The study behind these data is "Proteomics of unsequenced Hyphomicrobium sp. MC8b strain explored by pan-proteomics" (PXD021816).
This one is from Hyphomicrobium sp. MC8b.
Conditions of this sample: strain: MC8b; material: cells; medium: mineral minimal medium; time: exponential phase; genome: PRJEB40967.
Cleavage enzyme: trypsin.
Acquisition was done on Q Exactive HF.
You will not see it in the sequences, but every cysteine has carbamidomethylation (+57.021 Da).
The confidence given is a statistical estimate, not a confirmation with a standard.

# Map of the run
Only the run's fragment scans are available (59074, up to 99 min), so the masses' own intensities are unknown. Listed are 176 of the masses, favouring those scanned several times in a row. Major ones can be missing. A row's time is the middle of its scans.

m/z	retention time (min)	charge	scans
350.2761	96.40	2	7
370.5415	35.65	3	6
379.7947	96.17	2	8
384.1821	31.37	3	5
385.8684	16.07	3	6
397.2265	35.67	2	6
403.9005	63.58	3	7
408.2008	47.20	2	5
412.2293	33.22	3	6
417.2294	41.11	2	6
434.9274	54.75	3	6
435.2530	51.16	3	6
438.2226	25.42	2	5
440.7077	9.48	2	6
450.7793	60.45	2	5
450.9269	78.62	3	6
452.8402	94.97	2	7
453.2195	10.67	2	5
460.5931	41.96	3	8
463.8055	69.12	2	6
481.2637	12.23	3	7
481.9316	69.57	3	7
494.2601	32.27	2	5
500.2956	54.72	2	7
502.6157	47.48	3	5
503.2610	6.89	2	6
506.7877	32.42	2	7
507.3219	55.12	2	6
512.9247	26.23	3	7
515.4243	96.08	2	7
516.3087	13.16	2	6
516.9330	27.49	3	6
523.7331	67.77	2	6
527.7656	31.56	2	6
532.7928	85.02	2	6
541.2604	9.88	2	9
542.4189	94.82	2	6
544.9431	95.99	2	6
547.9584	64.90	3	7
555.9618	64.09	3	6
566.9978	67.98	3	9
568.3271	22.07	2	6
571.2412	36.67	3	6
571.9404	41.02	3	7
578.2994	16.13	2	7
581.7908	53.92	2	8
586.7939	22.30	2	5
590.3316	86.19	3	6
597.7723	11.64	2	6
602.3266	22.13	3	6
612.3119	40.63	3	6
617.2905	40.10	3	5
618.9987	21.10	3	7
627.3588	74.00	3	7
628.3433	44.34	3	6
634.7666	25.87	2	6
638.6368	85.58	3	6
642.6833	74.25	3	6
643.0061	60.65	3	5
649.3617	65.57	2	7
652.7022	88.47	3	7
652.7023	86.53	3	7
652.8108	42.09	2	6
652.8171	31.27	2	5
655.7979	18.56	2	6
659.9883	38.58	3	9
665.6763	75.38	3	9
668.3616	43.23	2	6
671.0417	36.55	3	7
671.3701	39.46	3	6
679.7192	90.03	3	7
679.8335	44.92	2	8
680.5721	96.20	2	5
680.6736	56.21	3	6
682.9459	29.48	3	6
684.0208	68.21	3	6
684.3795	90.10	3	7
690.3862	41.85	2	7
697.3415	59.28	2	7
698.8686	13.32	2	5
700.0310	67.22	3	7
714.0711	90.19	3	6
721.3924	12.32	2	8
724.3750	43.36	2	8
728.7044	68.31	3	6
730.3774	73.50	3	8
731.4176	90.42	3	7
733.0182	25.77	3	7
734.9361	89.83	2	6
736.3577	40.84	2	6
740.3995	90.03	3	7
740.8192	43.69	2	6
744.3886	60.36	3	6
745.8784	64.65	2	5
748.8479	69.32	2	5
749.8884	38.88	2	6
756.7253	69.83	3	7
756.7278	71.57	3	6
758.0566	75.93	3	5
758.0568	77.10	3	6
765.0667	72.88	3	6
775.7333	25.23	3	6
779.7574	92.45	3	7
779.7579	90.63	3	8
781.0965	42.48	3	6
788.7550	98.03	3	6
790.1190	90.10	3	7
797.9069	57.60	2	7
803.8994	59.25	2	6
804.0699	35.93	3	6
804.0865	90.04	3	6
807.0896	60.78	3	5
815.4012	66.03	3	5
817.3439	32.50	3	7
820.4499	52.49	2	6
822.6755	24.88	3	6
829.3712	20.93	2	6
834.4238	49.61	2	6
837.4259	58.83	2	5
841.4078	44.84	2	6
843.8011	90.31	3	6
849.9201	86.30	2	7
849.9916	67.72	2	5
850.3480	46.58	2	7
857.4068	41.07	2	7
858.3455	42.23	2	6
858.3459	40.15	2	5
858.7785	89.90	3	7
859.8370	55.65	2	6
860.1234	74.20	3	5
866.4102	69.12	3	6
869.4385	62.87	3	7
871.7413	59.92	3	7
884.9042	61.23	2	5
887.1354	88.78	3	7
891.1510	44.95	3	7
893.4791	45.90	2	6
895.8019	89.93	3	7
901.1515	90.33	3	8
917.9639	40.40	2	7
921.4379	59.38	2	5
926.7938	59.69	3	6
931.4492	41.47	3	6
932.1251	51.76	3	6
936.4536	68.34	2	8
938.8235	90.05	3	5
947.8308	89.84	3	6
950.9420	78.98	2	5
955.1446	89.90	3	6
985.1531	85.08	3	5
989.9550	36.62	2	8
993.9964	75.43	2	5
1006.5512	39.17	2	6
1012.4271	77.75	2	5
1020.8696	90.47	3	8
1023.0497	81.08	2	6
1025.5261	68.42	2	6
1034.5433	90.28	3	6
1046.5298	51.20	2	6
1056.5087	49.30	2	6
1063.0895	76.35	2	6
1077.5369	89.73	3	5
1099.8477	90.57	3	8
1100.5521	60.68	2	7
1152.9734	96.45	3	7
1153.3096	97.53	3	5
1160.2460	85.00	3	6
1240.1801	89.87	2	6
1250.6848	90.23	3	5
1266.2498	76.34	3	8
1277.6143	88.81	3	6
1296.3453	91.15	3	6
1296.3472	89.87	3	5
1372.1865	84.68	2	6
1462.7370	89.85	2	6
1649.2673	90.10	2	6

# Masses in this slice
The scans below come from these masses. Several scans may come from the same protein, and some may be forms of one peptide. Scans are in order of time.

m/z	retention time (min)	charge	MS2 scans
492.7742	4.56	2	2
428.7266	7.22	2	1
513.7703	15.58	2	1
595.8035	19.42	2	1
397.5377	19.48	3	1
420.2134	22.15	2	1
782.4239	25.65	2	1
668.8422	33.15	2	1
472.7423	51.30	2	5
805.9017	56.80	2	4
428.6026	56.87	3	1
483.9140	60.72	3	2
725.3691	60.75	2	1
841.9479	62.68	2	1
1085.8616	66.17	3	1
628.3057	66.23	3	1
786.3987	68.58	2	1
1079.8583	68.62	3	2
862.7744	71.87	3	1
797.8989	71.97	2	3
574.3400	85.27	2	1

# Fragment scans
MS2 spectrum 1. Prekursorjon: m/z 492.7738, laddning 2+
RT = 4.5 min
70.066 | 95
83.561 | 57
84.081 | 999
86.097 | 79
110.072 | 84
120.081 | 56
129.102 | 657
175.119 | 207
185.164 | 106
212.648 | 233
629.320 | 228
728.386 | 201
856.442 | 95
Ion assignments: 175.119 y1+ +R, 629.320 y5+, 728.386 y6+ +V, 856.442 y7+ +Q, 84.081 imm K-NH3, 110.072 imm H
Leading candidate: KQVSHMVR (confidence 0.95)
Source protein: Cobaltochelatase subunit CobS (HYPDE_39008, N0BGB3, Hyphomicrobium denitrificans)

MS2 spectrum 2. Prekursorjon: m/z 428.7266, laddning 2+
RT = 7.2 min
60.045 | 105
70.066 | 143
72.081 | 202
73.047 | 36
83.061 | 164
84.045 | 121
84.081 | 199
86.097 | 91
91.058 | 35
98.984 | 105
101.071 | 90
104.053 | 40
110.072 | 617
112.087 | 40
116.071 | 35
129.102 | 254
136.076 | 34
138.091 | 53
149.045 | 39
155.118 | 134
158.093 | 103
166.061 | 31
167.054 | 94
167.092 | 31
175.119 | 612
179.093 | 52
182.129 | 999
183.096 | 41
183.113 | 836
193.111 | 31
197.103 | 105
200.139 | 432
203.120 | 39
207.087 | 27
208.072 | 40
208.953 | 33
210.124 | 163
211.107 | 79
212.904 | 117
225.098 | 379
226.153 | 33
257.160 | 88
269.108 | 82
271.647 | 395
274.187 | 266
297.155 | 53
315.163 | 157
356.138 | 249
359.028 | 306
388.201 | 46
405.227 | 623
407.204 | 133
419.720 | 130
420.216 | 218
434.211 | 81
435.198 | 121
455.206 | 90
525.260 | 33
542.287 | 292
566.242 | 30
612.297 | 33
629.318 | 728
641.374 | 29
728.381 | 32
Relative to scan 1, this peptide measures about 128.09 Da lighter. The peaks in common include scan 1's y1+, y5+ and y6+.
Ion assignments: 175.119 y1+ +R, 274.187 y2+ +V, 405.227 y3+ +M, 542.287 y4+ +H, 271.647 y4++, 629.318 y5+ +S, 728.381 y6+ +V, 315.163 b3+ +QVS, 158.093 y1-NH3+, 257.160 y2-NH3+, 388.201 y3-NH3+, 525.260 y4-NH3+, 612.297 y5-NH3+, 210.124 b2-H2O+, 211.107 b2-NH3+, 297.155 b3-H2O+, 434.211 b4-H2O+, 435.198 b4-NH3+, 566.242 b5-NH3+, 101.071 a1+, 200.139 a2+, 419.720 p-H2O++, 420.216 p-NH3++, 197.103 int. SH-CO, 207.087 int. SH-H2O, 225.098 int. SH, 269.108 int. HM, 356.138 int. SHM, 455.206 int. VSHM, 60.045 imm S, 72.081 imm V, 84.045 imm Q-NH3, 104.053 imm M, 110.072 imm H, 112.087 imm R-NH3
Leading candidate: QVSHMVR (confidence 0.99)
Source protein: Cobaltochelatase subunit CobS (HYPDE_39008, N0BGB3, Hyphomicrobium denitrificans)

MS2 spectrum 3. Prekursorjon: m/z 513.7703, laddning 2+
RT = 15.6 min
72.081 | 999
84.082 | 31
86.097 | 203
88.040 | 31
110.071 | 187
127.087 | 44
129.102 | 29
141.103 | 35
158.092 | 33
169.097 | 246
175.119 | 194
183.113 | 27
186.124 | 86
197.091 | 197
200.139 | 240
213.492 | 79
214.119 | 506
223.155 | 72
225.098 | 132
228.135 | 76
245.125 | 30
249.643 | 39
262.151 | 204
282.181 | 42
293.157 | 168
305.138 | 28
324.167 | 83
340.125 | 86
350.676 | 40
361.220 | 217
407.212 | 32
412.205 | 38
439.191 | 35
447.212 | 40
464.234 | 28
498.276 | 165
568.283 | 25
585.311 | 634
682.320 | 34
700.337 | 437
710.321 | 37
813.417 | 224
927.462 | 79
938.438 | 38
Ion assignments: 175.119 y1+ +R, 262.151 y2+ +S, 361.220 y3+ +V, 498.276 y4+ +H, 249.643 y4++, 585.311 y5+ +S, 293.157 y5++, 700.337 y6+ +D, 350.676 y6++, 813.417 y7+ +L, 407.212 y7++, 927.462 y8+ +N, 464.234 y8++, 214.119 b2+ +VN, 158.092 y1-NH3+, 245.125 y2-NH3+, 568.283 y5-NH3+, 682.320 y6-H2O+, 197.091 b2-NH3+, 186.124 a2+, 200.139 int. NL-CO, 225.098 int. SH, 228.135 int. NL, 324.167 int. SHV, 340.125 int. DSH, 439.191 int. DSHV, 72.081 imm V, 86.097 imm L/I, 88.040 imm D, 110.071 imm H
Leading candidate: VNLDSHVSR (confidence 0.99)
Source protein: Cobaltochelatase subunit CobS (HYPDE_39008, N0BGB3, Hyphomicrobium denitrificans)

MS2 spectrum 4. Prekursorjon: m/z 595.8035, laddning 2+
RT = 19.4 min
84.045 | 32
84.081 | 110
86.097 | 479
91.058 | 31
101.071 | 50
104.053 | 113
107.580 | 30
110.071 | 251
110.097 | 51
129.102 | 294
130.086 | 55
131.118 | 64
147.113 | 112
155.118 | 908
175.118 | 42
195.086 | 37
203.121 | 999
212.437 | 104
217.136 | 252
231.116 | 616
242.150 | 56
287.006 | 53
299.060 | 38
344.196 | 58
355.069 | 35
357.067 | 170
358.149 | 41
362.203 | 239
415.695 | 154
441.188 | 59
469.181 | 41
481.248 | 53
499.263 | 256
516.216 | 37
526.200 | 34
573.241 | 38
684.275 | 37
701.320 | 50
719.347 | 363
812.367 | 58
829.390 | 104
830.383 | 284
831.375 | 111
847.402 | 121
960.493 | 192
Ion assignments: 147.113 y1+ +K, 362.203 y4+ +GTG, 499.263 y5+ +H, 719.347 y7+ +GY, 847.402 y8+ +Q, 960.493 y9+ +I, 231.116 b2+ +VM, 129.102 y1-H2O+, 130.086 y1-NH3+, 344.196 y4-H2O+, 481.248 y5-H2O+, 830.383 y8-NH3+, 415.695 y8-NH3++, 203.121 a2+, 195.086 int. HG, 242.150 int. IQ, 358.149 int. GYH, 84.045 imm Q-NH3, 84.081 imm K-NH3, 86.097 imm L/I, 101.071 imm Q, 104.053 imm M, 110.071 imm H
Leading candidate: VMIQGYHGTGK (confidence 0.99)
Source protein: Cobaltochelatase subunit CobS (HYPDE_39008, N0BGB3, Hyphomicrobium denitrificans)

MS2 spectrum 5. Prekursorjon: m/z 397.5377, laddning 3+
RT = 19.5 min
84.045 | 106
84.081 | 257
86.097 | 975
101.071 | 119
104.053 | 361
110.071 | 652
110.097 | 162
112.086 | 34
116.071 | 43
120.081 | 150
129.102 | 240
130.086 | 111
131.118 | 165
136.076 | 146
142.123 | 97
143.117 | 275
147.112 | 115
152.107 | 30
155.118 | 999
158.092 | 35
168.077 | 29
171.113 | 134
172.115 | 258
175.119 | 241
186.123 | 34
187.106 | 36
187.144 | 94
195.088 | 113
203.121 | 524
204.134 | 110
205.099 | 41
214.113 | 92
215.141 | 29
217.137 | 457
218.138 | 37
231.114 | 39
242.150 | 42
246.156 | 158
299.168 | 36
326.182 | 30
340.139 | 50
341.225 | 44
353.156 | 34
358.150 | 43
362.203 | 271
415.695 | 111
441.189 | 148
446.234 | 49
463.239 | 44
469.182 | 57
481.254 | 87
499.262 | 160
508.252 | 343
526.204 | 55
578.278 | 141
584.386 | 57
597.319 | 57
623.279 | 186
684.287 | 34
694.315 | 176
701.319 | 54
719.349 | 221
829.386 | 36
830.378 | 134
The same neutral mass as scan 4, at another charge and at about the same time. Shared peaks include scan 4's b2+, y1+, y4+, y5+ and y7+.
Ion assignments: 147.112 y1+ +K, 204.134 y2+ +G, 362.203 y4+ +GT, 499.262 y5+ +H, 719.349 y7+ +GY, 231.114 b2+ +VM, 129.102 y1-H2O+, 130.086 y1-NH3+, 186.123 y2-H2O+, 187.106 y2-NH3+, 481.254 y5-H2O+, 830.378 y8-NH3+, 415.695 y8-NH3++, 203.121 a2+, 195.088 int. HG, 242.150 int. IQ, 353.156 int. HGTG, 358.150 int. GYH, 84.045 imm Q-NH3, 84.081 imm K-NH3, 86.097 imm L/I, 101.071 imm Q, 104.053 imm M, 110.071 imm H, 136.076 imm Y
Leading candidate: VMIQGYHGTGK (confidence 0.99)
Source protein: Cobaltochelatase subunit CobS (HYPDE_39008, N0BGB3, Hyphomicrobium denitrificans)

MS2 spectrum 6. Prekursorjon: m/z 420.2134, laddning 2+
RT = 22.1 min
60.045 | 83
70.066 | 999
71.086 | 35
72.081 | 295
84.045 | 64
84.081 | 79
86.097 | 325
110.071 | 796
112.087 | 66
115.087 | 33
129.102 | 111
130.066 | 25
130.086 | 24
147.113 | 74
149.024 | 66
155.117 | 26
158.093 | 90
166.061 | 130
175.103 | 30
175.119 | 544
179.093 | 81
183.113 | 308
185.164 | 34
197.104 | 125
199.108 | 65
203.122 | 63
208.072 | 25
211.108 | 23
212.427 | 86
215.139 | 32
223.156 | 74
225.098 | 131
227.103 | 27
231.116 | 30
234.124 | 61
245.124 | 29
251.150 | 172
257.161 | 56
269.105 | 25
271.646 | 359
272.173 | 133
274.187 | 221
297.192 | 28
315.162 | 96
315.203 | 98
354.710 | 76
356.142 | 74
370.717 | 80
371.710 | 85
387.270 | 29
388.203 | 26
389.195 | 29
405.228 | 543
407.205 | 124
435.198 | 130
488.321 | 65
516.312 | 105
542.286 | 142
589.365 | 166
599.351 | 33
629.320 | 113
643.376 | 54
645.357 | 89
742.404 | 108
Compared with scan 2, the neutral mass is about 17.03 Da lighter. Recurring here: scan 2's y1+, y2+, y3+, y4+, y4++ and y5+.
Ion assignments: 175.119 y1+ +R, 274.187 y2+ +V, 405.228 y3+ +M, 542.286 y4+ +H, 271.646 y4++, 629.320 y5+ +S, 315.162 y5++, 211.108 b2+ +(-17.03)-QV, 435.198 b4+ +SH, 158.093 y1-NH3+, 257.161 y2-NH3+, 388.203 y3-NH3+, 84.045 a1+, 183.113 a2+, 407.205 a4+, 197.104 int. SH-CO, 203.122 int. MV-CO, 225.098 int. SH, 231.116 int. MV, 269.105 int. HM, 60.045 imm S, 72.081 imm V, 110.071 imm H, 112.087 imm R-NH3
Leading candidate: (-17.03)-QVSHMVR (confidence 0.99)
Source protein: Cobaltochelatase subunit CobS (HYPDE_39008, N0BGB3, Hyphomicrobium denitrificans)

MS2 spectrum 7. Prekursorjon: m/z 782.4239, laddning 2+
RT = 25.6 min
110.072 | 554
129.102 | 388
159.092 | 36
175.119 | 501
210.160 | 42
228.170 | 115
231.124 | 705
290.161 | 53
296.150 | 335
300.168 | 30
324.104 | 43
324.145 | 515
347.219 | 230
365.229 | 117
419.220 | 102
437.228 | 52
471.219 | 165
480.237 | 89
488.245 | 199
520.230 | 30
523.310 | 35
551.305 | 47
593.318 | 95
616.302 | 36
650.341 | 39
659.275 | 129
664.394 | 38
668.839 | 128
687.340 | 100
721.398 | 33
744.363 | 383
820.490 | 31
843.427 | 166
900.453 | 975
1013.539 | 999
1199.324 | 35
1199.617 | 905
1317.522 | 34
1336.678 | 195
Ion assignments: 175.119 y1+ +R, 488.245 y4+ +PTD, 616.302 y5+ +Q, 687.340 y6+ +A, 744.363 y7+ +G, 843.427 y8+ +V, 900.453 y9+ +G, 1013.539 y10+ +L, 1199.617 y11+ +W, 1336.678 y12+ +H, 668.839 y12++, 228.170 b2+ +VK, 365.229 b3+ +H, 551.305 b4+ +W, 664.394 b5+ +L, 820.490 b7+ +GV, 471.219 y4-NH3+, 210.160 b2-H2O+, 347.219 b3-H2O+, 523.310 a4+, 296.150 int. HW-CO, 300.168 int. WL, 324.145 int. HW, 437.228 int. HWL, 110.072 imm H, 159.092 imm W
Leading candidate: VKHWLGVGAQPTDR (confidence 0.98)
Source protein: Small ribosomal subunit protein bS16 (rpsP, N0BGU0, Hyphomicrobium denitrificans)

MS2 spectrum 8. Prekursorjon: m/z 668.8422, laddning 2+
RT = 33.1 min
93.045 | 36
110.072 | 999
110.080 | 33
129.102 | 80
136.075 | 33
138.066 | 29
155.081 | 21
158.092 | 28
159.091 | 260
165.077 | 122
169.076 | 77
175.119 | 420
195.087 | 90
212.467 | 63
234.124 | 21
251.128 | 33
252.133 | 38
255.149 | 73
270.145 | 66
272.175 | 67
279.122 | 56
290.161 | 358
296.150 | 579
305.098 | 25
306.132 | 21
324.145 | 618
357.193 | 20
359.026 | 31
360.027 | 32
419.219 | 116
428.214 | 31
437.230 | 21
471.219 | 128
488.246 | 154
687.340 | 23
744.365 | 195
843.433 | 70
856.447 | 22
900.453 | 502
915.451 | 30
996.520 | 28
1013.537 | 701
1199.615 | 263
Against scan 7, this peptide measures about 227.16 Da lighter. Shared peaks include scan 7's y1+, y4+, y6+, y7+, y8+, y9+, y10+ and y11+. Moved by the same mass: that scan's b4+ to 324.145 (b2+ here), b5+ to 437.230 (b3+ here).
Ion assignments: 175.119 y1+ +R, 488.246 y4+ +PTD, 687.340 y6+ +AQ, 744.365 y7+ +G, 843.433 y8+ +V, 900.453 y9+ +G, 1013.537 y10+ +L, 1199.615 y11+ +W, 324.145 b2+ +HW, 437.230 b3+ +L, 158.092 y1-NH3+, 471.219 y4-NH3+, 996.520 y10-NH3+, 306.132 b2-H2O+, 419.219 b3-H2O+, 296.150 a2+, 357.193 int. WLG, 110.072 imm H, 159.091 imm W
Leading candidate: HWLGVGAQPTDR (confidence 0.99)
Source protein: Small ribosomal subunit protein bS16 (rpsP, N0BGU0, Hyphomicrobium denitrificans)

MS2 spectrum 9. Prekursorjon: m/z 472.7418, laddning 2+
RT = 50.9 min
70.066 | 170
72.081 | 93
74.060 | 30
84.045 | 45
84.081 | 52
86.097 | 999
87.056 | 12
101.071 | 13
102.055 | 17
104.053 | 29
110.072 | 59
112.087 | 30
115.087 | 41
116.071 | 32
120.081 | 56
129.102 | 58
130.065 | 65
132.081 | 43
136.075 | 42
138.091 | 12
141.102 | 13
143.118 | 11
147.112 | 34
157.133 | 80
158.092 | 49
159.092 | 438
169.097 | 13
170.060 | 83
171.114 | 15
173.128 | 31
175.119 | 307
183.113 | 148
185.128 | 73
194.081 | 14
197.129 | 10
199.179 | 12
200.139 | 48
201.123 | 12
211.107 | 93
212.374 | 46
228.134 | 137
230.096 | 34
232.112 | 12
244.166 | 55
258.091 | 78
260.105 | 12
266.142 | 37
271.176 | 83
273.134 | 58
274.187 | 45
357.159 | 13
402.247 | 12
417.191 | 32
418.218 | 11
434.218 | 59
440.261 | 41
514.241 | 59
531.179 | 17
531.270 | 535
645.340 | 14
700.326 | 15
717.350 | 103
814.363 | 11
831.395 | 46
Ion assignments: 175.119 y1+ +R, 274.187 y2+ +V, 434.218 y3+ +C, 531.270 y4+ +P, 266.142 y4++, 717.350 y5+ +W, 831.395 y6+ +N, 228.134 b2+ +LN, 158.092 y1-NH3+, 417.191 y3-NH3+, 514.241 y4-NH3+, 700.326 y5-NH3+, 814.363 y6-NH3+, 211.107 b2-NH3+, 200.139 a2+, 230.096 int. PC-CO, 232.112 int. CV-CO, 258.091 int. PC, 260.105 int. CV, 357.159 int. PCV, 70.066 imm P, 72.081 imm V, 86.097 imm L/I, 87.056 imm N, 112.087 imm R-NH3, 159.092 imm W
Leading candidate: LNWPCVR (confidence 0.99)
Source protein: Cobaltochelatase subunit CobS (HYPDE_39008, N0BGB3, Hyphomicrobium denitrificans)

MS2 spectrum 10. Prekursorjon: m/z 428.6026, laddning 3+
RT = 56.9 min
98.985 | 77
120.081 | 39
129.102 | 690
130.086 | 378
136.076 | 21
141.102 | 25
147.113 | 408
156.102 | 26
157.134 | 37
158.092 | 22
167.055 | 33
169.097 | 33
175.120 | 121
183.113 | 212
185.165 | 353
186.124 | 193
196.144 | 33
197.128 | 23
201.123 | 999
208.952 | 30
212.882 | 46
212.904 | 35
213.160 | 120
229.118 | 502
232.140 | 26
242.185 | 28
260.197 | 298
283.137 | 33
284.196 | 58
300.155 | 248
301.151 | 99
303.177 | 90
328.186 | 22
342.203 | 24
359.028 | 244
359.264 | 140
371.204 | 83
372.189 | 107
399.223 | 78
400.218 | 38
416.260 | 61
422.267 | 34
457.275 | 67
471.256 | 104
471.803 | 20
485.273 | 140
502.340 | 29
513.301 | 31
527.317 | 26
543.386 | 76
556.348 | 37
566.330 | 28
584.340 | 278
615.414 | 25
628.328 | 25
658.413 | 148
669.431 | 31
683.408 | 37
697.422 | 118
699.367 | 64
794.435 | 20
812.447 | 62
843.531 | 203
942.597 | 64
Ion assignments: 147.113 y1+ +K, 260.197 y2+ +L, 359.264 y3+ +V, 543.386 y5+ +AI, 658.413 y6+ +D, 843.531 y8+ +GK, 422.267 y8++, 942.597 y9+ +V, 471.803 y9++, 229.118 b2+ +ID, 342.203 b3+ +L, 812.447 b8+, 129.102 y1-H2O+, 130.086 y1-NH3+, 242.185 y2-H2O+, 794.435 b8-H2O+, 201.123 a2+, 185.165 int. LV-CO, 186.124 int. GK, 213.160 int. LV, 284.196 int. AIV, 300.155 int. DAI, 301.151 int. GKD, 328.186 int. DLV, 372.189 int. GKDA, 399.223 int. DAIV, 400.218 int. VGKD
Leading candidate: IDLVGKDAIVLK (confidence 0.99)
Source protein: Cobaltochelatase subunit CobS (HYPDE_39008, N0BGB3, Hyphomicrobium denitrificans)

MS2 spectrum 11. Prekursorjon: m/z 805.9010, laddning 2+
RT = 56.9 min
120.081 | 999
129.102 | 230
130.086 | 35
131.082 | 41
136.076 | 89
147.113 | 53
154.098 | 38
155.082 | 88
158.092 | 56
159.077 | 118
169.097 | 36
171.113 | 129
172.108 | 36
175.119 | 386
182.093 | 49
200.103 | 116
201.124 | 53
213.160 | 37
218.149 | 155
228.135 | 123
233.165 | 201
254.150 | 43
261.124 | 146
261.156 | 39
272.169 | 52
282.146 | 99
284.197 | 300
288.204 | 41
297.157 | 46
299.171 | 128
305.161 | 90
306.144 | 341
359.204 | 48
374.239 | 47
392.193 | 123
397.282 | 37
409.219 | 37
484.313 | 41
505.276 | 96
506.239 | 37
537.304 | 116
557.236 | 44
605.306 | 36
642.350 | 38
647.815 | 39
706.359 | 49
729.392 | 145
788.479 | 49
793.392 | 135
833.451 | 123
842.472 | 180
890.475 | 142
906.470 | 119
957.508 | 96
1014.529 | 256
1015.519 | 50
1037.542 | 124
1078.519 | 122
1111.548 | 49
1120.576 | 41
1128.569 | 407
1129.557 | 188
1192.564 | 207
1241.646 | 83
Ion assignments: 175.119 y1+ +R, 272.169 y2+ +P, 359.204 y3+ +S, 506.239 y4+ +M(+15.99), 605.306 y5+ +V, 706.359 y6+ +T, 793.392 y7+ +S, 906.470 y8+ +L, 1078.519 y10+ +GD, 1192.564 y11+ +N, 159.077 b2+ +SA, 306.144 b3+ +F, 158.092 y1-NH3+, 729.392 y7-CH4SO+, 842.472 y8-CH4SO+, 1128.569 y11-CH4SO+, 1241.646 y12-CH4SO+, 131.082 a2+, 120.081 imm F
Leading candidate: SAFINGDLSTVM(+15.99)SPR (confidence 0.90)
Source protein: Cobaltochelatase subunit CobS (HYPDE_39008, N0BGB3, Hyphomicrobium denitrificans)
Another precursor seems to contribute: QAVQM(+15.99)FGPAQYGVAK, charge 2, m/z 805.90; its peaks: 147.113 y1+, 200.103 b2+, 218.149 y2+, 299.171 b3+, 374.239 y4+, 537.304 y5+, 833.451 y8+, 890.475 y9+, 1037.542 y10+

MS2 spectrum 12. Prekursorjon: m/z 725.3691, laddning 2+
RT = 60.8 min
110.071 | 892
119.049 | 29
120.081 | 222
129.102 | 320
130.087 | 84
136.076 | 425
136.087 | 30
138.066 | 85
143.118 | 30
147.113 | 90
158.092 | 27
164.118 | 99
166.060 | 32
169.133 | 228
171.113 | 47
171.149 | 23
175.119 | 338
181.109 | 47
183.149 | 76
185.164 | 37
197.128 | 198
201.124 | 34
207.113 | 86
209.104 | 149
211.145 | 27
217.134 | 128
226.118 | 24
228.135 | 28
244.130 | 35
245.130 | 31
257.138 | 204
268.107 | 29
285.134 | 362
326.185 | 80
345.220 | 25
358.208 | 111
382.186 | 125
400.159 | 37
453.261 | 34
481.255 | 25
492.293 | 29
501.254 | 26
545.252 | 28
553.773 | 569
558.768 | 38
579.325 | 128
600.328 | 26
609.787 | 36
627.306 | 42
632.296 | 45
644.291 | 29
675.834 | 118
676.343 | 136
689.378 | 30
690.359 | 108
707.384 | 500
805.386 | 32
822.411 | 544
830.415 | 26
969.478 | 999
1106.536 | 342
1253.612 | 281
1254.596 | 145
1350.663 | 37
Ion assignments: 175.119 y1+ +R, 492.293 y4+ +FAV, 579.325 y5+ +S, 707.384 y6+ +Q, 822.411 y7+ +D, 969.478 y8+ +F, 1106.536 y9+ +H, 553.773 y9++, 1253.612 y10+ +F, 627.306 y10++, 1350.663 y11+ +P, 675.834 y11++, 197.128 b2+ +VP, 481.255 b4+ +FH, 158.092 y1-NH3+, 689.378 y6-H2O+, 690.359 y6-NH3+, 805.386 y7-NH3+, 326.185 b3-H2O+, 169.133 a2+, 453.261 a4+, 143.118 int. AV-CO, 171.113 int. AV, 217.134 int. PF-CO, 245.130 int. PF, 257.138 int. FH-CO, 285.134 int. FH, 382.186 int. PFH, 400.159 int. HFD, 110.071 imm H, 120.081 imm F
Leading candidate: VPFHFDQSFAVR (confidence 0.99)

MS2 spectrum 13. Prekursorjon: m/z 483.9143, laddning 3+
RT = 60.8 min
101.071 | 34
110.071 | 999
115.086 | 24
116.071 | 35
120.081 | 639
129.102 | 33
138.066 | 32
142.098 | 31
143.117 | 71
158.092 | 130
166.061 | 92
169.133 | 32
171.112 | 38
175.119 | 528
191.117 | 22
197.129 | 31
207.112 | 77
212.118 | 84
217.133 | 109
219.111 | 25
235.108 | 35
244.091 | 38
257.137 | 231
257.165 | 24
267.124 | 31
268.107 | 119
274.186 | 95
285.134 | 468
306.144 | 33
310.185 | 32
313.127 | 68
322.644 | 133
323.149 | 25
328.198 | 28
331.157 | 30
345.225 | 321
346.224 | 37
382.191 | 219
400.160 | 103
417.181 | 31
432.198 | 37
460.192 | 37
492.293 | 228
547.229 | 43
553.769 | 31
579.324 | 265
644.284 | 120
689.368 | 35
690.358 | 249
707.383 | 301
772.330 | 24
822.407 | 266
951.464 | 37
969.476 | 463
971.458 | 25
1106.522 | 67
The same neutral mass as scan 12, at another charge and at about the same time. The peaks in common include scan 12's y1+, y4+, y5+, y6+, y7+, y8+, y9+ and y9++.
Ion assignments: 175.119 y1+ +R, 274.186 y2+ +V, 345.225 y3+ +A, 492.293 y4+ +F, 579.324 y5+ +S, 707.383 y6+ +Q, 822.407 y7+ +D, 969.476 y8+ +F, 1106.522 y9+ +H, 553.769 y9++, 197.129 b2+ +VP, 158.092 y1-NH3+, 257.165 y2-NH3+, 328.198 y3-NH3+, 689.368 y6-H2O+, 690.358 y6-NH3+, 951.464 y8-H2O+, 169.133 a2+, 143.117 int. AV-CO, 171.112 int. AV, 191.117 int. FA-CO, 207.112 int. SF-CO, 219.111 int. FA, 235.108 int. SF, 244.091 int. DQ, 285.134 int. FH, 306.144 int. SFA, 400.160 int. HFD, 547.229 int. FHFD, 644.284 int. PFHFD, 101.071 imm Q, 110.071 imm H, 120.081 imm F
Leading candidate: VPFHFDQSFAVR (confidence 0.99)

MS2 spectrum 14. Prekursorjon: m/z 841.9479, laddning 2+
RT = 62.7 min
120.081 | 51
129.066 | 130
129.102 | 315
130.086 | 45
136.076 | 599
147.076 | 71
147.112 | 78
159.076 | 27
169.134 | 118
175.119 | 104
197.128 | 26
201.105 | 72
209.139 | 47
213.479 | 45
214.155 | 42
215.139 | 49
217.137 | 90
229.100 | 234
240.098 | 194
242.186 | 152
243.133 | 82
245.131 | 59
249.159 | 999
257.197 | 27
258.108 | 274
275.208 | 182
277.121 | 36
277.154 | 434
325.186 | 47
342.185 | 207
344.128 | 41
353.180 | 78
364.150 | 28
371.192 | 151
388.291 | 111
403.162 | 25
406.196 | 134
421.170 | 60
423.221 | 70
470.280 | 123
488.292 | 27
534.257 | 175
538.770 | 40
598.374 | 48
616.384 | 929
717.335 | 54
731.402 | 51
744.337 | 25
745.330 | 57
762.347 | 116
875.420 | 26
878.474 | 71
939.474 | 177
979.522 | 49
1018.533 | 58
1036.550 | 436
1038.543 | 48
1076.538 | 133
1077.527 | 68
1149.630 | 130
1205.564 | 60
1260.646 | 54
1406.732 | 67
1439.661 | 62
Ion assignments: 147.112 y1+ +K, 275.208 y2+ +K, 388.291 y3+ +L, 616.384 y5+ +PM, 878.474 y7+ +FD, 979.522 y8+ +T, 1036.550 y9+ +G, 1149.630 y10+ +I, 1406.732 y12+ +EQ, 277.154 b2+ +YI, 406.196 b3+ +E, 534.257 b4+ +Q, 129.102 y1-H2O+, 130.086 y1-NH3+, 257.197 y2-H2O+, 1018.533 y9-H2O+, 249.159 a2+, 159.076 int. GT, 201.105 int. PM-CO, 215.139 int. IE-CO, 217.137 int. ML-CO, 229.100 int. PM, 240.098 int. EQ-H2O, 242.186 int. LK, 243.133 int. IE, 245.131 int. ML, 258.108 int. EQ, 342.185 int. PML, 344.128 int. DPM, 353.180 int. IEQ-H2O, 364.150 int. TFD, 371.192 int. IEQ, 421.170 int. GTFD, 470.280 int. PMLK, 120.081 imm F, 136.076 imm Y
Leading candidate: YIEQIGTFDPMLKK (confidence 0.99)
Source protein: Small ribosomal subunit protein bS16 (rpsP, N0BGU0, Hyphomicrobium denitrificans)

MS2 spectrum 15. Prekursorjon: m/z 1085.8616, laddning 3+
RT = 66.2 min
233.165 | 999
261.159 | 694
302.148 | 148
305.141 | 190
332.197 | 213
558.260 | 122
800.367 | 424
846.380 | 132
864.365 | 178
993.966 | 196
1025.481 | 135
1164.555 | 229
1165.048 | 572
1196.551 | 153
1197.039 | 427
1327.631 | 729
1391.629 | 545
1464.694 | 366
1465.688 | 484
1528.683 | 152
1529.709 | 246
Ion assignments: 864.365 y7+, 1391.629 y12+, 1528.683 y13+ +H, 846.380 y14++ +Y, 1025.481 y18++, 1196.551 y22++, 261.159 b2+ +LF, 332.197 b3+ +A, 558.260 y5-CH4SO+, 800.367 y7-CH4SO+, 1327.631 y12-CH4SO+, 1464.694 y13-CH4SO+, 1164.555 y22-CH4SO++, 233.165 a2+, 1165.048 y22-CH4SO++ isotope, 1465.688 y13-CH4SO+ isotope
Leading candidate: LFATTNTIGLGDTSGLYHGTQQINQGQM(+15.99)DR via the M+2 peak (confidence 0.90)
Source protein: Cobaltochelatase subunit CobS (HYPDE_39008, N0BGB3, Hyphomicrobium denitrificans)

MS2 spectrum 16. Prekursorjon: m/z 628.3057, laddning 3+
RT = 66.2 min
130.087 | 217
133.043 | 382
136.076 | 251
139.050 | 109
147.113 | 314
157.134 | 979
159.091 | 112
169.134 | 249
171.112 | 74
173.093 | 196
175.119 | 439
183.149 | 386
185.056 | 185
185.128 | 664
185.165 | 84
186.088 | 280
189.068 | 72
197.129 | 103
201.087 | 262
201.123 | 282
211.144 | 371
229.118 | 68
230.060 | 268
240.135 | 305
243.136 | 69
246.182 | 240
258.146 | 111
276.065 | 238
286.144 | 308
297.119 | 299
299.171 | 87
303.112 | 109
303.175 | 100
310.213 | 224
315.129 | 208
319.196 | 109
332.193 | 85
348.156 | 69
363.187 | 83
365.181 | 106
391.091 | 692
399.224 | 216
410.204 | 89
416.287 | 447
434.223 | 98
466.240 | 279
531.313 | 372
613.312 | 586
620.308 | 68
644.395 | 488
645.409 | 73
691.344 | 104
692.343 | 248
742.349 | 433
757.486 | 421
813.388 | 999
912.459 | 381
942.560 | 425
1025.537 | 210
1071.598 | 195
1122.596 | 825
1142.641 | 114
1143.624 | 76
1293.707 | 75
Ion assignments: 175.119 y1+ +R, 303.175 y2+ +Q, 466.240 y3+ +Y, 613.312 y4+ +F, 742.349 y5+ +E, 813.388 y6+ +A, 912.459 y7+ +V, 1025.537 y8+ +L, 1122.596 y9+ +P, 276.065 b2+ +CD, 391.091 b3+ +D, 133.043 a1+, 310.213 int. PLV, 348.156 int. AEF, 136.076 imm Y
Leading candidate: CDDLEKPLVAEFYQR (confidence 0.99)
Source protein: Cobaltochelatase subunit CobS (HYPDE_39008, N0BGB3, Hyphomicrobium denitrificans)
Another precursor seems to contribute: LAEGQIIDGLVK, charge 2, m/z 628.37; its peaks: 147.113 y1+, 185.128 b2+, 246.182 y2+, 416.287 y4+, 531.313 y5+, 644.395 y6+, 757.486 y7+, 942.560 y9+, 1071.598 y10+, 1142.641 y11+

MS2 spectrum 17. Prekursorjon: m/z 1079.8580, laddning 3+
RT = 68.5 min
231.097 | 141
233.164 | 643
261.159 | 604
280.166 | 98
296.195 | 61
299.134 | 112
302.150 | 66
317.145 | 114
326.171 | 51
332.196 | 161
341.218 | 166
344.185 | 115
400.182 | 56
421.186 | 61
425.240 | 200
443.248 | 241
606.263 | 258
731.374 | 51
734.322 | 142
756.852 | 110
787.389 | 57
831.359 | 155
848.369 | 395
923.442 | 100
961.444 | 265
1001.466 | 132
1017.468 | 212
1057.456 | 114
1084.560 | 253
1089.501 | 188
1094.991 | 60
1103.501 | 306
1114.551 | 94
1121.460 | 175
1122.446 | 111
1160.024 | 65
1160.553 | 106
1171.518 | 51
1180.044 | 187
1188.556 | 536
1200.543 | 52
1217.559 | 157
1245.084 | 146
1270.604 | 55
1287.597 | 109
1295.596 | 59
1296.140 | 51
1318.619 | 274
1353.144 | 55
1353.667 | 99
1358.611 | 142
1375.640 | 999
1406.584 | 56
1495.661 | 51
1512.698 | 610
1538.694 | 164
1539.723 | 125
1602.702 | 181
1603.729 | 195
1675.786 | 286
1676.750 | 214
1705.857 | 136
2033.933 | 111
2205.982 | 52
Ion assignments: 421.186 y3+ +MDR, 606.263 y5+ +GQ, 734.322 y6+ +Q, 848.369 y7+ +N, 961.444 y8+ +I, 1089.501 y9+ +Q, 1217.559 y10+ +Q, 1318.619 y11+ +T, 1375.640 y12+ +G, 1512.698 y13+ +H, 756.852 y13++, 1675.786 y14+ +Y, 923.442 y16++ +GL, 2033.933 y18+ +TS, 1017.468 y18++, 2205.982 y20+ +GD, 1103.501 y20++, 1160.024 y21++ +L, 1188.556 y22++ +G, 1245.084 y23++ +I, 1295.596 y24++ +T, 261.159 b2+ +LF, 332.196 b3+ +A, 1200.543 y10-NH3+, 1358.611 y12-NH3+, 1495.661 y13-NH3+, 1094.991 y20-NH3++, 1180.044 y22-NH3++, 731.374 b7-H2O+, 233.164 a2+, 299.134 int. TTN-H2O, 317.145 int. TTN, 341.218 int. IGLG
Leading candidate: LFATTNTIGLGDTSGLYHGTQQINQGQMDR (confidence 0.99)
Source protein: Cobaltochelatase subunit CobS (HYPDE_39008, N0BGB3, Hyphomicrobium denitrificans)

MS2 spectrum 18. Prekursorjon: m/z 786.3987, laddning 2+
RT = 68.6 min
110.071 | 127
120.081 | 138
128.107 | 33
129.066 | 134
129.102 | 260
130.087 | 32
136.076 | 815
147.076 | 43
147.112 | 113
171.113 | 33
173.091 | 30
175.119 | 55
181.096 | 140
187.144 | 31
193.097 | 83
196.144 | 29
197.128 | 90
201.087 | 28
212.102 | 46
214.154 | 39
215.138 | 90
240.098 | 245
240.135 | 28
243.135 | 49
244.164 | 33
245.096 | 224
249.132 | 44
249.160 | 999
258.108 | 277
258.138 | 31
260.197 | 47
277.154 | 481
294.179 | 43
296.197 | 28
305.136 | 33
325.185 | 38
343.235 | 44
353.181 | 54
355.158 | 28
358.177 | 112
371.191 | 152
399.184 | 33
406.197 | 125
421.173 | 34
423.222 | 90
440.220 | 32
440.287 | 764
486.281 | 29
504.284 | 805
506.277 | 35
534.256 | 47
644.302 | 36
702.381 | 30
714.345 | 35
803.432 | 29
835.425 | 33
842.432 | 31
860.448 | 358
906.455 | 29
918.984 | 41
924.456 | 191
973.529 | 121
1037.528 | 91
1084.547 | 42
Ion assignments: 147.112 y1+ +K, 260.197 y2+ +L, 504.284 y4+ +PM(+15.99), 924.456 y8+, 1037.528 y9+ +I, 277.154 b2+ +YI, 406.197 b3+ +E, 534.256 b4+ +Q, 129.102 y1-H2O+, 130.087 y1-NH3+, 343.235 y3-CH4SO+, 440.287 y4-CH4SO+, 702.381 y6-CH4SO+, 803.432 y7-CH4SO+, 860.448 y8-CH4SO+, 973.529 y9-CH4SO+, 249.160 a2+, 171.113 int. IG, 215.138 int. IE-CO, 240.098 int. EQ-H2O, 243.135 int. IE, 245.096 int. PM(+15.99), 258.108 int. EQ, 353.181 int. IEQ-H2O, 358.177 int. PM(+15.99)L, 371.191 int. IEQ, 421.173 int. GTFD, 120.081 imm F, 136.076 imm Y
Leading candidate: YIEQIGTFDPM(+15.99)LK via the M+1 peak (confidence 0.85); YIEQIGTFDP(+15.99)MLK via the M+1 peak (confidence 0.10)
Same sequence; the site is what is uncertain.
Source protein: Small ribosomal subunit protein bS16 (rpsP, N0BGU0, Hyphomicrobium denitrificans)

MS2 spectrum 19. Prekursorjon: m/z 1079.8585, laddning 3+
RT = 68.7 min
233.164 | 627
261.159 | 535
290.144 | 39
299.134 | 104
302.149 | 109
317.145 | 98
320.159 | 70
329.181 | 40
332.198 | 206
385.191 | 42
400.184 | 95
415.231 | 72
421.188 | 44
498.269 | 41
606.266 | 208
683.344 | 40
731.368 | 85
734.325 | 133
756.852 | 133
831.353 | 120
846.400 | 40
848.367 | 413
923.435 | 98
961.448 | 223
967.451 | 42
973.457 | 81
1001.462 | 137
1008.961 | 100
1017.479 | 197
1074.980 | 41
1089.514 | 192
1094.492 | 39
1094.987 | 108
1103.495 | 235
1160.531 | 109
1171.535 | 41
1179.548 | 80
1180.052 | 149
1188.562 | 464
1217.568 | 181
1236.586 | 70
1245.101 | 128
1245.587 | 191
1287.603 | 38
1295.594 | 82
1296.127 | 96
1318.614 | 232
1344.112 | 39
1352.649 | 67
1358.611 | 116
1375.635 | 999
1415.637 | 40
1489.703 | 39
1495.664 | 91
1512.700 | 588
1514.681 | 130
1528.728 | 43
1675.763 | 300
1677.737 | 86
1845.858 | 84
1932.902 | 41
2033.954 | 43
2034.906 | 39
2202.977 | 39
Same precursor as scan 17 and at about the same time. The peaks in common include that scan's y13++, y14+, y16++, y18+, y18++, y20++, y22++ and y23++.
Ion assignments: 290.144 y2+ +DR, 421.188 y3+ +M, 606.266 y5+ +GQ, 734.325 y6+ +Q, 848.367 y7+ +N, 961.448 y8+ +I, 1089.514 y9+ +Q, 1217.568 y10+ +Q, 1318.614 y11+ +T, 1375.635 y12+ +G, 1512.700 y13+ +H, 756.852 y13++, 1675.763 y14+ +Y, 1845.858 y16+ +GL, 923.435 y16++, 1932.902 y17+ +S, 2033.954 y18+ +T, 1017.479 y18++, 1074.980 y19++ +D, 1103.495 y20++ +G, 1188.562 y22++ +GL, 1245.101 y23++ +I, 1352.649 y25++ +NT, 261.159 b2+ +LF, 332.198 b3+ +A, 831.353 y7-NH3+, 1358.611 y12-NH3+, 1495.664 y13-NH3+, 1008.961 y18-NH3++, 1094.492 y20-H2O++, 1094.987 y20-NH3++, 1179.548 y22-H2O++, 1180.052 y22-NH3++, 1236.586 y23-NH3++, 1344.112 y25-NH3++, 415.231 b4-H2O+, 731.368 b7-H2O+, 233.164 a2+, 299.134 int. TTN-H2O, 302.149 int. FAT-H2O, 317.145 int. TTN, 320.159 int. FAT, 329.181 int. NTI
Leading candidate: LFATTNTIGLGDTSGLYHGTQQINQGQMDR (confidence 0.99)
Source protein: Cobaltochelatase subunit CobS (HYPDE_39008, N0BGB3, Hyphomicrobium denitrificans)

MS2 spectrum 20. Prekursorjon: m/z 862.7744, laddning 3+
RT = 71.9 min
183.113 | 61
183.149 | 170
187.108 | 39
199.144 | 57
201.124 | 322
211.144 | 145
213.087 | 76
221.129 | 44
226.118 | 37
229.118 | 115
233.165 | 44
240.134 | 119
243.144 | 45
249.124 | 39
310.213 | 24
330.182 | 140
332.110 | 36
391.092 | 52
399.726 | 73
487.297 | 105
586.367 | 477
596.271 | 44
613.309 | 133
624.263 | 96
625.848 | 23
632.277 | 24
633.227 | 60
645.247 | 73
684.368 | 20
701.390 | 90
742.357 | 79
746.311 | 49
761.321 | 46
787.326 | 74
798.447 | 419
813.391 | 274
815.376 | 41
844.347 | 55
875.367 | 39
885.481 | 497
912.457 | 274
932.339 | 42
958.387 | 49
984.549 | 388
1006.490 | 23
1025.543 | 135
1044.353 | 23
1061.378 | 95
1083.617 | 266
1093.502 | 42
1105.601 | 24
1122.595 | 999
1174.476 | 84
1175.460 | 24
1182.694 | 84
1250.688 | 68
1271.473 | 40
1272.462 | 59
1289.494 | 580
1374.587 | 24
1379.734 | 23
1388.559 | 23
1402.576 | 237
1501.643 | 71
Ion assignments: 613.309 y4+, 742.357 y5+ +E, 813.391 y6+ +A, 912.457 y7+ +V, 1025.543 y8+ +L, 1122.595 y9+ +P, 1250.688 y10+ +K, 625.848 y10++, 1379.734 y11+ +E, 201.124 b2+ +VT, 1093.502 b9+, 183.113 b2-H2O+, 330.182 b3-H2O+, 310.213 int. PLV, 391.092 int. CDD
Leading candidate: VTFLNKCDDLEKPLVAEFYQR via the M+1 peak (confidence 0.99)
Source protein: Cobaltochelatase subunit CobS (HYPDE_39008, N0BGB3, Hyphomicrobium denitrificans)

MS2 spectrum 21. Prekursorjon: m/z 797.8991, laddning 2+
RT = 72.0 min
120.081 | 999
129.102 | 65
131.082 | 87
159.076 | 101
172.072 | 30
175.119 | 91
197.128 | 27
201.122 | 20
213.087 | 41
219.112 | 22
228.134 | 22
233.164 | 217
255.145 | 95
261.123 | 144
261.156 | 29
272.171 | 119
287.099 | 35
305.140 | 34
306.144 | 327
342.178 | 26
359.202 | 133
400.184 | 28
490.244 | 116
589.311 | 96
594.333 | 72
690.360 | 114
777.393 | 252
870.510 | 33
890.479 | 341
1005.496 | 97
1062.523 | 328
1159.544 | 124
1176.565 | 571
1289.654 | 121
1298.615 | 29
Relative to scan 11, the neutral mass is about 16.00 Da lighter. Recurring here: that scan's b2+, b3+, y1+, y2+ and y3+. Shifted by that mass: scan 11's y4+ to 490.244, y5+ to 589.311, y6+ to 690.360, y7+ to 777.393, y8+ to 890.479.
Ion assignments: 175.119 y1+ +R, 272.171 y2+ +P, 359.202 y3+ +S, 490.244 y4+ +M, 589.311 y5+ +V, 690.360 y6+ +T, 777.393 y7+ +S, 890.479 y8+ +L, 1005.496 y9+ +D, 1062.523 y10+ +G, 1176.565 y11+ +N, 1289.654 y12+ +I, 159.076 b2+ +SA, 306.144 b3+ +F, 255.145 y2-NH3+, 342.178 y3-NH3+, 1159.544 y11-NH3+, 131.082 a2+, 172.072 int. NG, 201.122 int. LS, 219.112 int. AF, 228.134 int. IN, 287.099 int. NGD, 400.184 int. INGD, 120.081 imm F
Leading candidate: SAFINGDLSTVMSPR (confidence 0.99)
Source protein: Cobaltochelatase subunit CobS (HYPDE_39008, N0BGB3, Hyphomicrobium denitrificans)

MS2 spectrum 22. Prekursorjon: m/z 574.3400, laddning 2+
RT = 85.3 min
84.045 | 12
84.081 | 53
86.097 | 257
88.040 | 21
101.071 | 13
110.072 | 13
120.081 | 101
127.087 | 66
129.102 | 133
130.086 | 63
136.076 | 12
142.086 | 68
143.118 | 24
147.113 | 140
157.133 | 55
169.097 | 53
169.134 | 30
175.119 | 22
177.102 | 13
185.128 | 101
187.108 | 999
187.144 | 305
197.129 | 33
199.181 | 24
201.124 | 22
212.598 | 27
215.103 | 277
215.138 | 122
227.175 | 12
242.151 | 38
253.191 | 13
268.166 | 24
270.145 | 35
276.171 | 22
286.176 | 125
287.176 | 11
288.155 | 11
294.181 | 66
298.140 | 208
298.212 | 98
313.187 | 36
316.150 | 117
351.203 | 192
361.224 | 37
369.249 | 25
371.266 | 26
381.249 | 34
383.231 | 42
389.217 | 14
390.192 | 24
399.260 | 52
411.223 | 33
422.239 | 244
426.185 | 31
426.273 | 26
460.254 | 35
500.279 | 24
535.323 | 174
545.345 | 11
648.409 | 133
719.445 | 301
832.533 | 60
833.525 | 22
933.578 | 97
Ion assignments: 147.113 y1+ +K, 294.181 y2+ +F, 351.203 y3+ +G, 422.239 y4+ +A, 535.323 y5+ +L, 268.166 y5++, 648.409 y6+ +I, 719.445 y7+ +A, 832.533 y8+ +L, 933.578 y9+ +T, 215.103 b2+ +DV, 316.150 b3+ +T, 129.102 y1-H2O+, 130.086 y1-NH3+, 276.171 y2-H2O+, 298.140 b3-H2O+, 411.223 b4-H2O+, 88.040 a1+, 187.108 a2+, 288.155 a3+, 157.133 int. LA-CO, 185.128 int. LA, 187.144 int. TL-CO, 197.129 int. TL-H2O, 199.181 int. IL-CO, 201.124 int. VT, 215.138 int. TL, 227.175 int. IL, 242.151 int. LAG, 286.176 int. TLA, 298.212 int. LAI, 369.249 int. AILA, 389.217 int. LAGF, 399.260 int. TLAI, 84.081 imm K-NH3, 86.097 imm L/I, 120.081 imm F
Leading candidate: DVTLAILAGFK (confidence 0.99)
Source protein: Cobaltochelatase subunit CobS (HYPDE_39008, N0BGB3, Hyphomicrobium denitrificans)

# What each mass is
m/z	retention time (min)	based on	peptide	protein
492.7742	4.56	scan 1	KQVSHMVR	Cobaltochelatase subunit CobS (N0BGB3)
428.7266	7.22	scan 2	QVSHMVR	Cobaltochelatase subunit CobS (N0BGB3)
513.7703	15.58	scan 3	VNLDSHVSR	Cobaltochelatase subunit CobS (N0BGB3)
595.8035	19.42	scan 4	VMIQGYHGTGK	Cobaltochelatase subunit CobS (N0BGB3)
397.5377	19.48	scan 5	VMIQGYHGTGK	Cobaltochelatase subunit CobS (N0BGB3)
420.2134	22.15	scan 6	(-17.03)-QVSHMVR	Cobaltochelatase subunit CobS (N0BGB3)
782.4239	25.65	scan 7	VKHWLGVGAQPTDR	rpsP
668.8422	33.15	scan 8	HWLGVGAQPTDR	rpsP
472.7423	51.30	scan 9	LNWPCVR	Cobaltochelatase subunit CobS (N0BGB3)
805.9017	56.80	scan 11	SAFINGDLSTVM(+15.99)SPR	Cobaltochelatase subunit CobS (N0BGB3)
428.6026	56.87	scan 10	IDLVGKDAIVLK	Cobaltochelatase subunit CobS (N0BGB3)
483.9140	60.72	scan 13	VPFHFDQSFAVR	-
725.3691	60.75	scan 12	VPFHFDQSFAVR	-
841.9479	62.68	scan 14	YIEQIGTFDPMLKK	rpsP
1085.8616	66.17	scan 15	LFATTNTIGLGDTSGLYHGTQQINQGQM(+15.99)DR via the M+2 peak	Cobaltochelatase subunit CobS (N0BGB3)
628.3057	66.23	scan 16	CDDLEKPLVAEFYQR	Cobaltochelatase subunit CobS (N0BGB3)
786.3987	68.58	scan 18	YIEQIGTFDPM(+15.99)LK via the M+1 peak (site uncertain)	rpsP
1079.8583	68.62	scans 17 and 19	LFATTNTIGLGDTSGLYHGTQQINQGQMDR	Cobaltochelatase subunit CobS (N0BGB3)
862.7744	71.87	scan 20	VTFLNKCDDLEKPLVAEFYQR via the M+1 peak	Cobaltochelatase subunit CobS (N0BGB3)
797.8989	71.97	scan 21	SAFINGDLSTVMSPR	Cobaltochelatase subunit CobS (N0BGB3)
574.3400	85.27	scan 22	DVTLAILAGFK	Cobaltochelatase subunit CobS (N0BGB3)

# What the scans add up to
- Scans 1, 2, 3, 4, 5, 6, 9, 10, 11, 15, 16, 17, 19, 20, 21 and 22: 11 peptides of Cobaltochelatase subunit CobS (HYPDE_39008, N0BGB3, Hyphomicrobium denitrificans). These scans cover residues 57-67, 72-82, 93-120, 186-215, 249-256, 263-277 and 298-318 of its 334 residues.
- Scans 7, 8, 14 and 18: 4 peptides of Small ribosomal subunit protein bS16 (rpsP, N0BGU0, Hyphomicrobium denitrificans). These scans cover residues 33-46 and 59-72 of its 122 residues.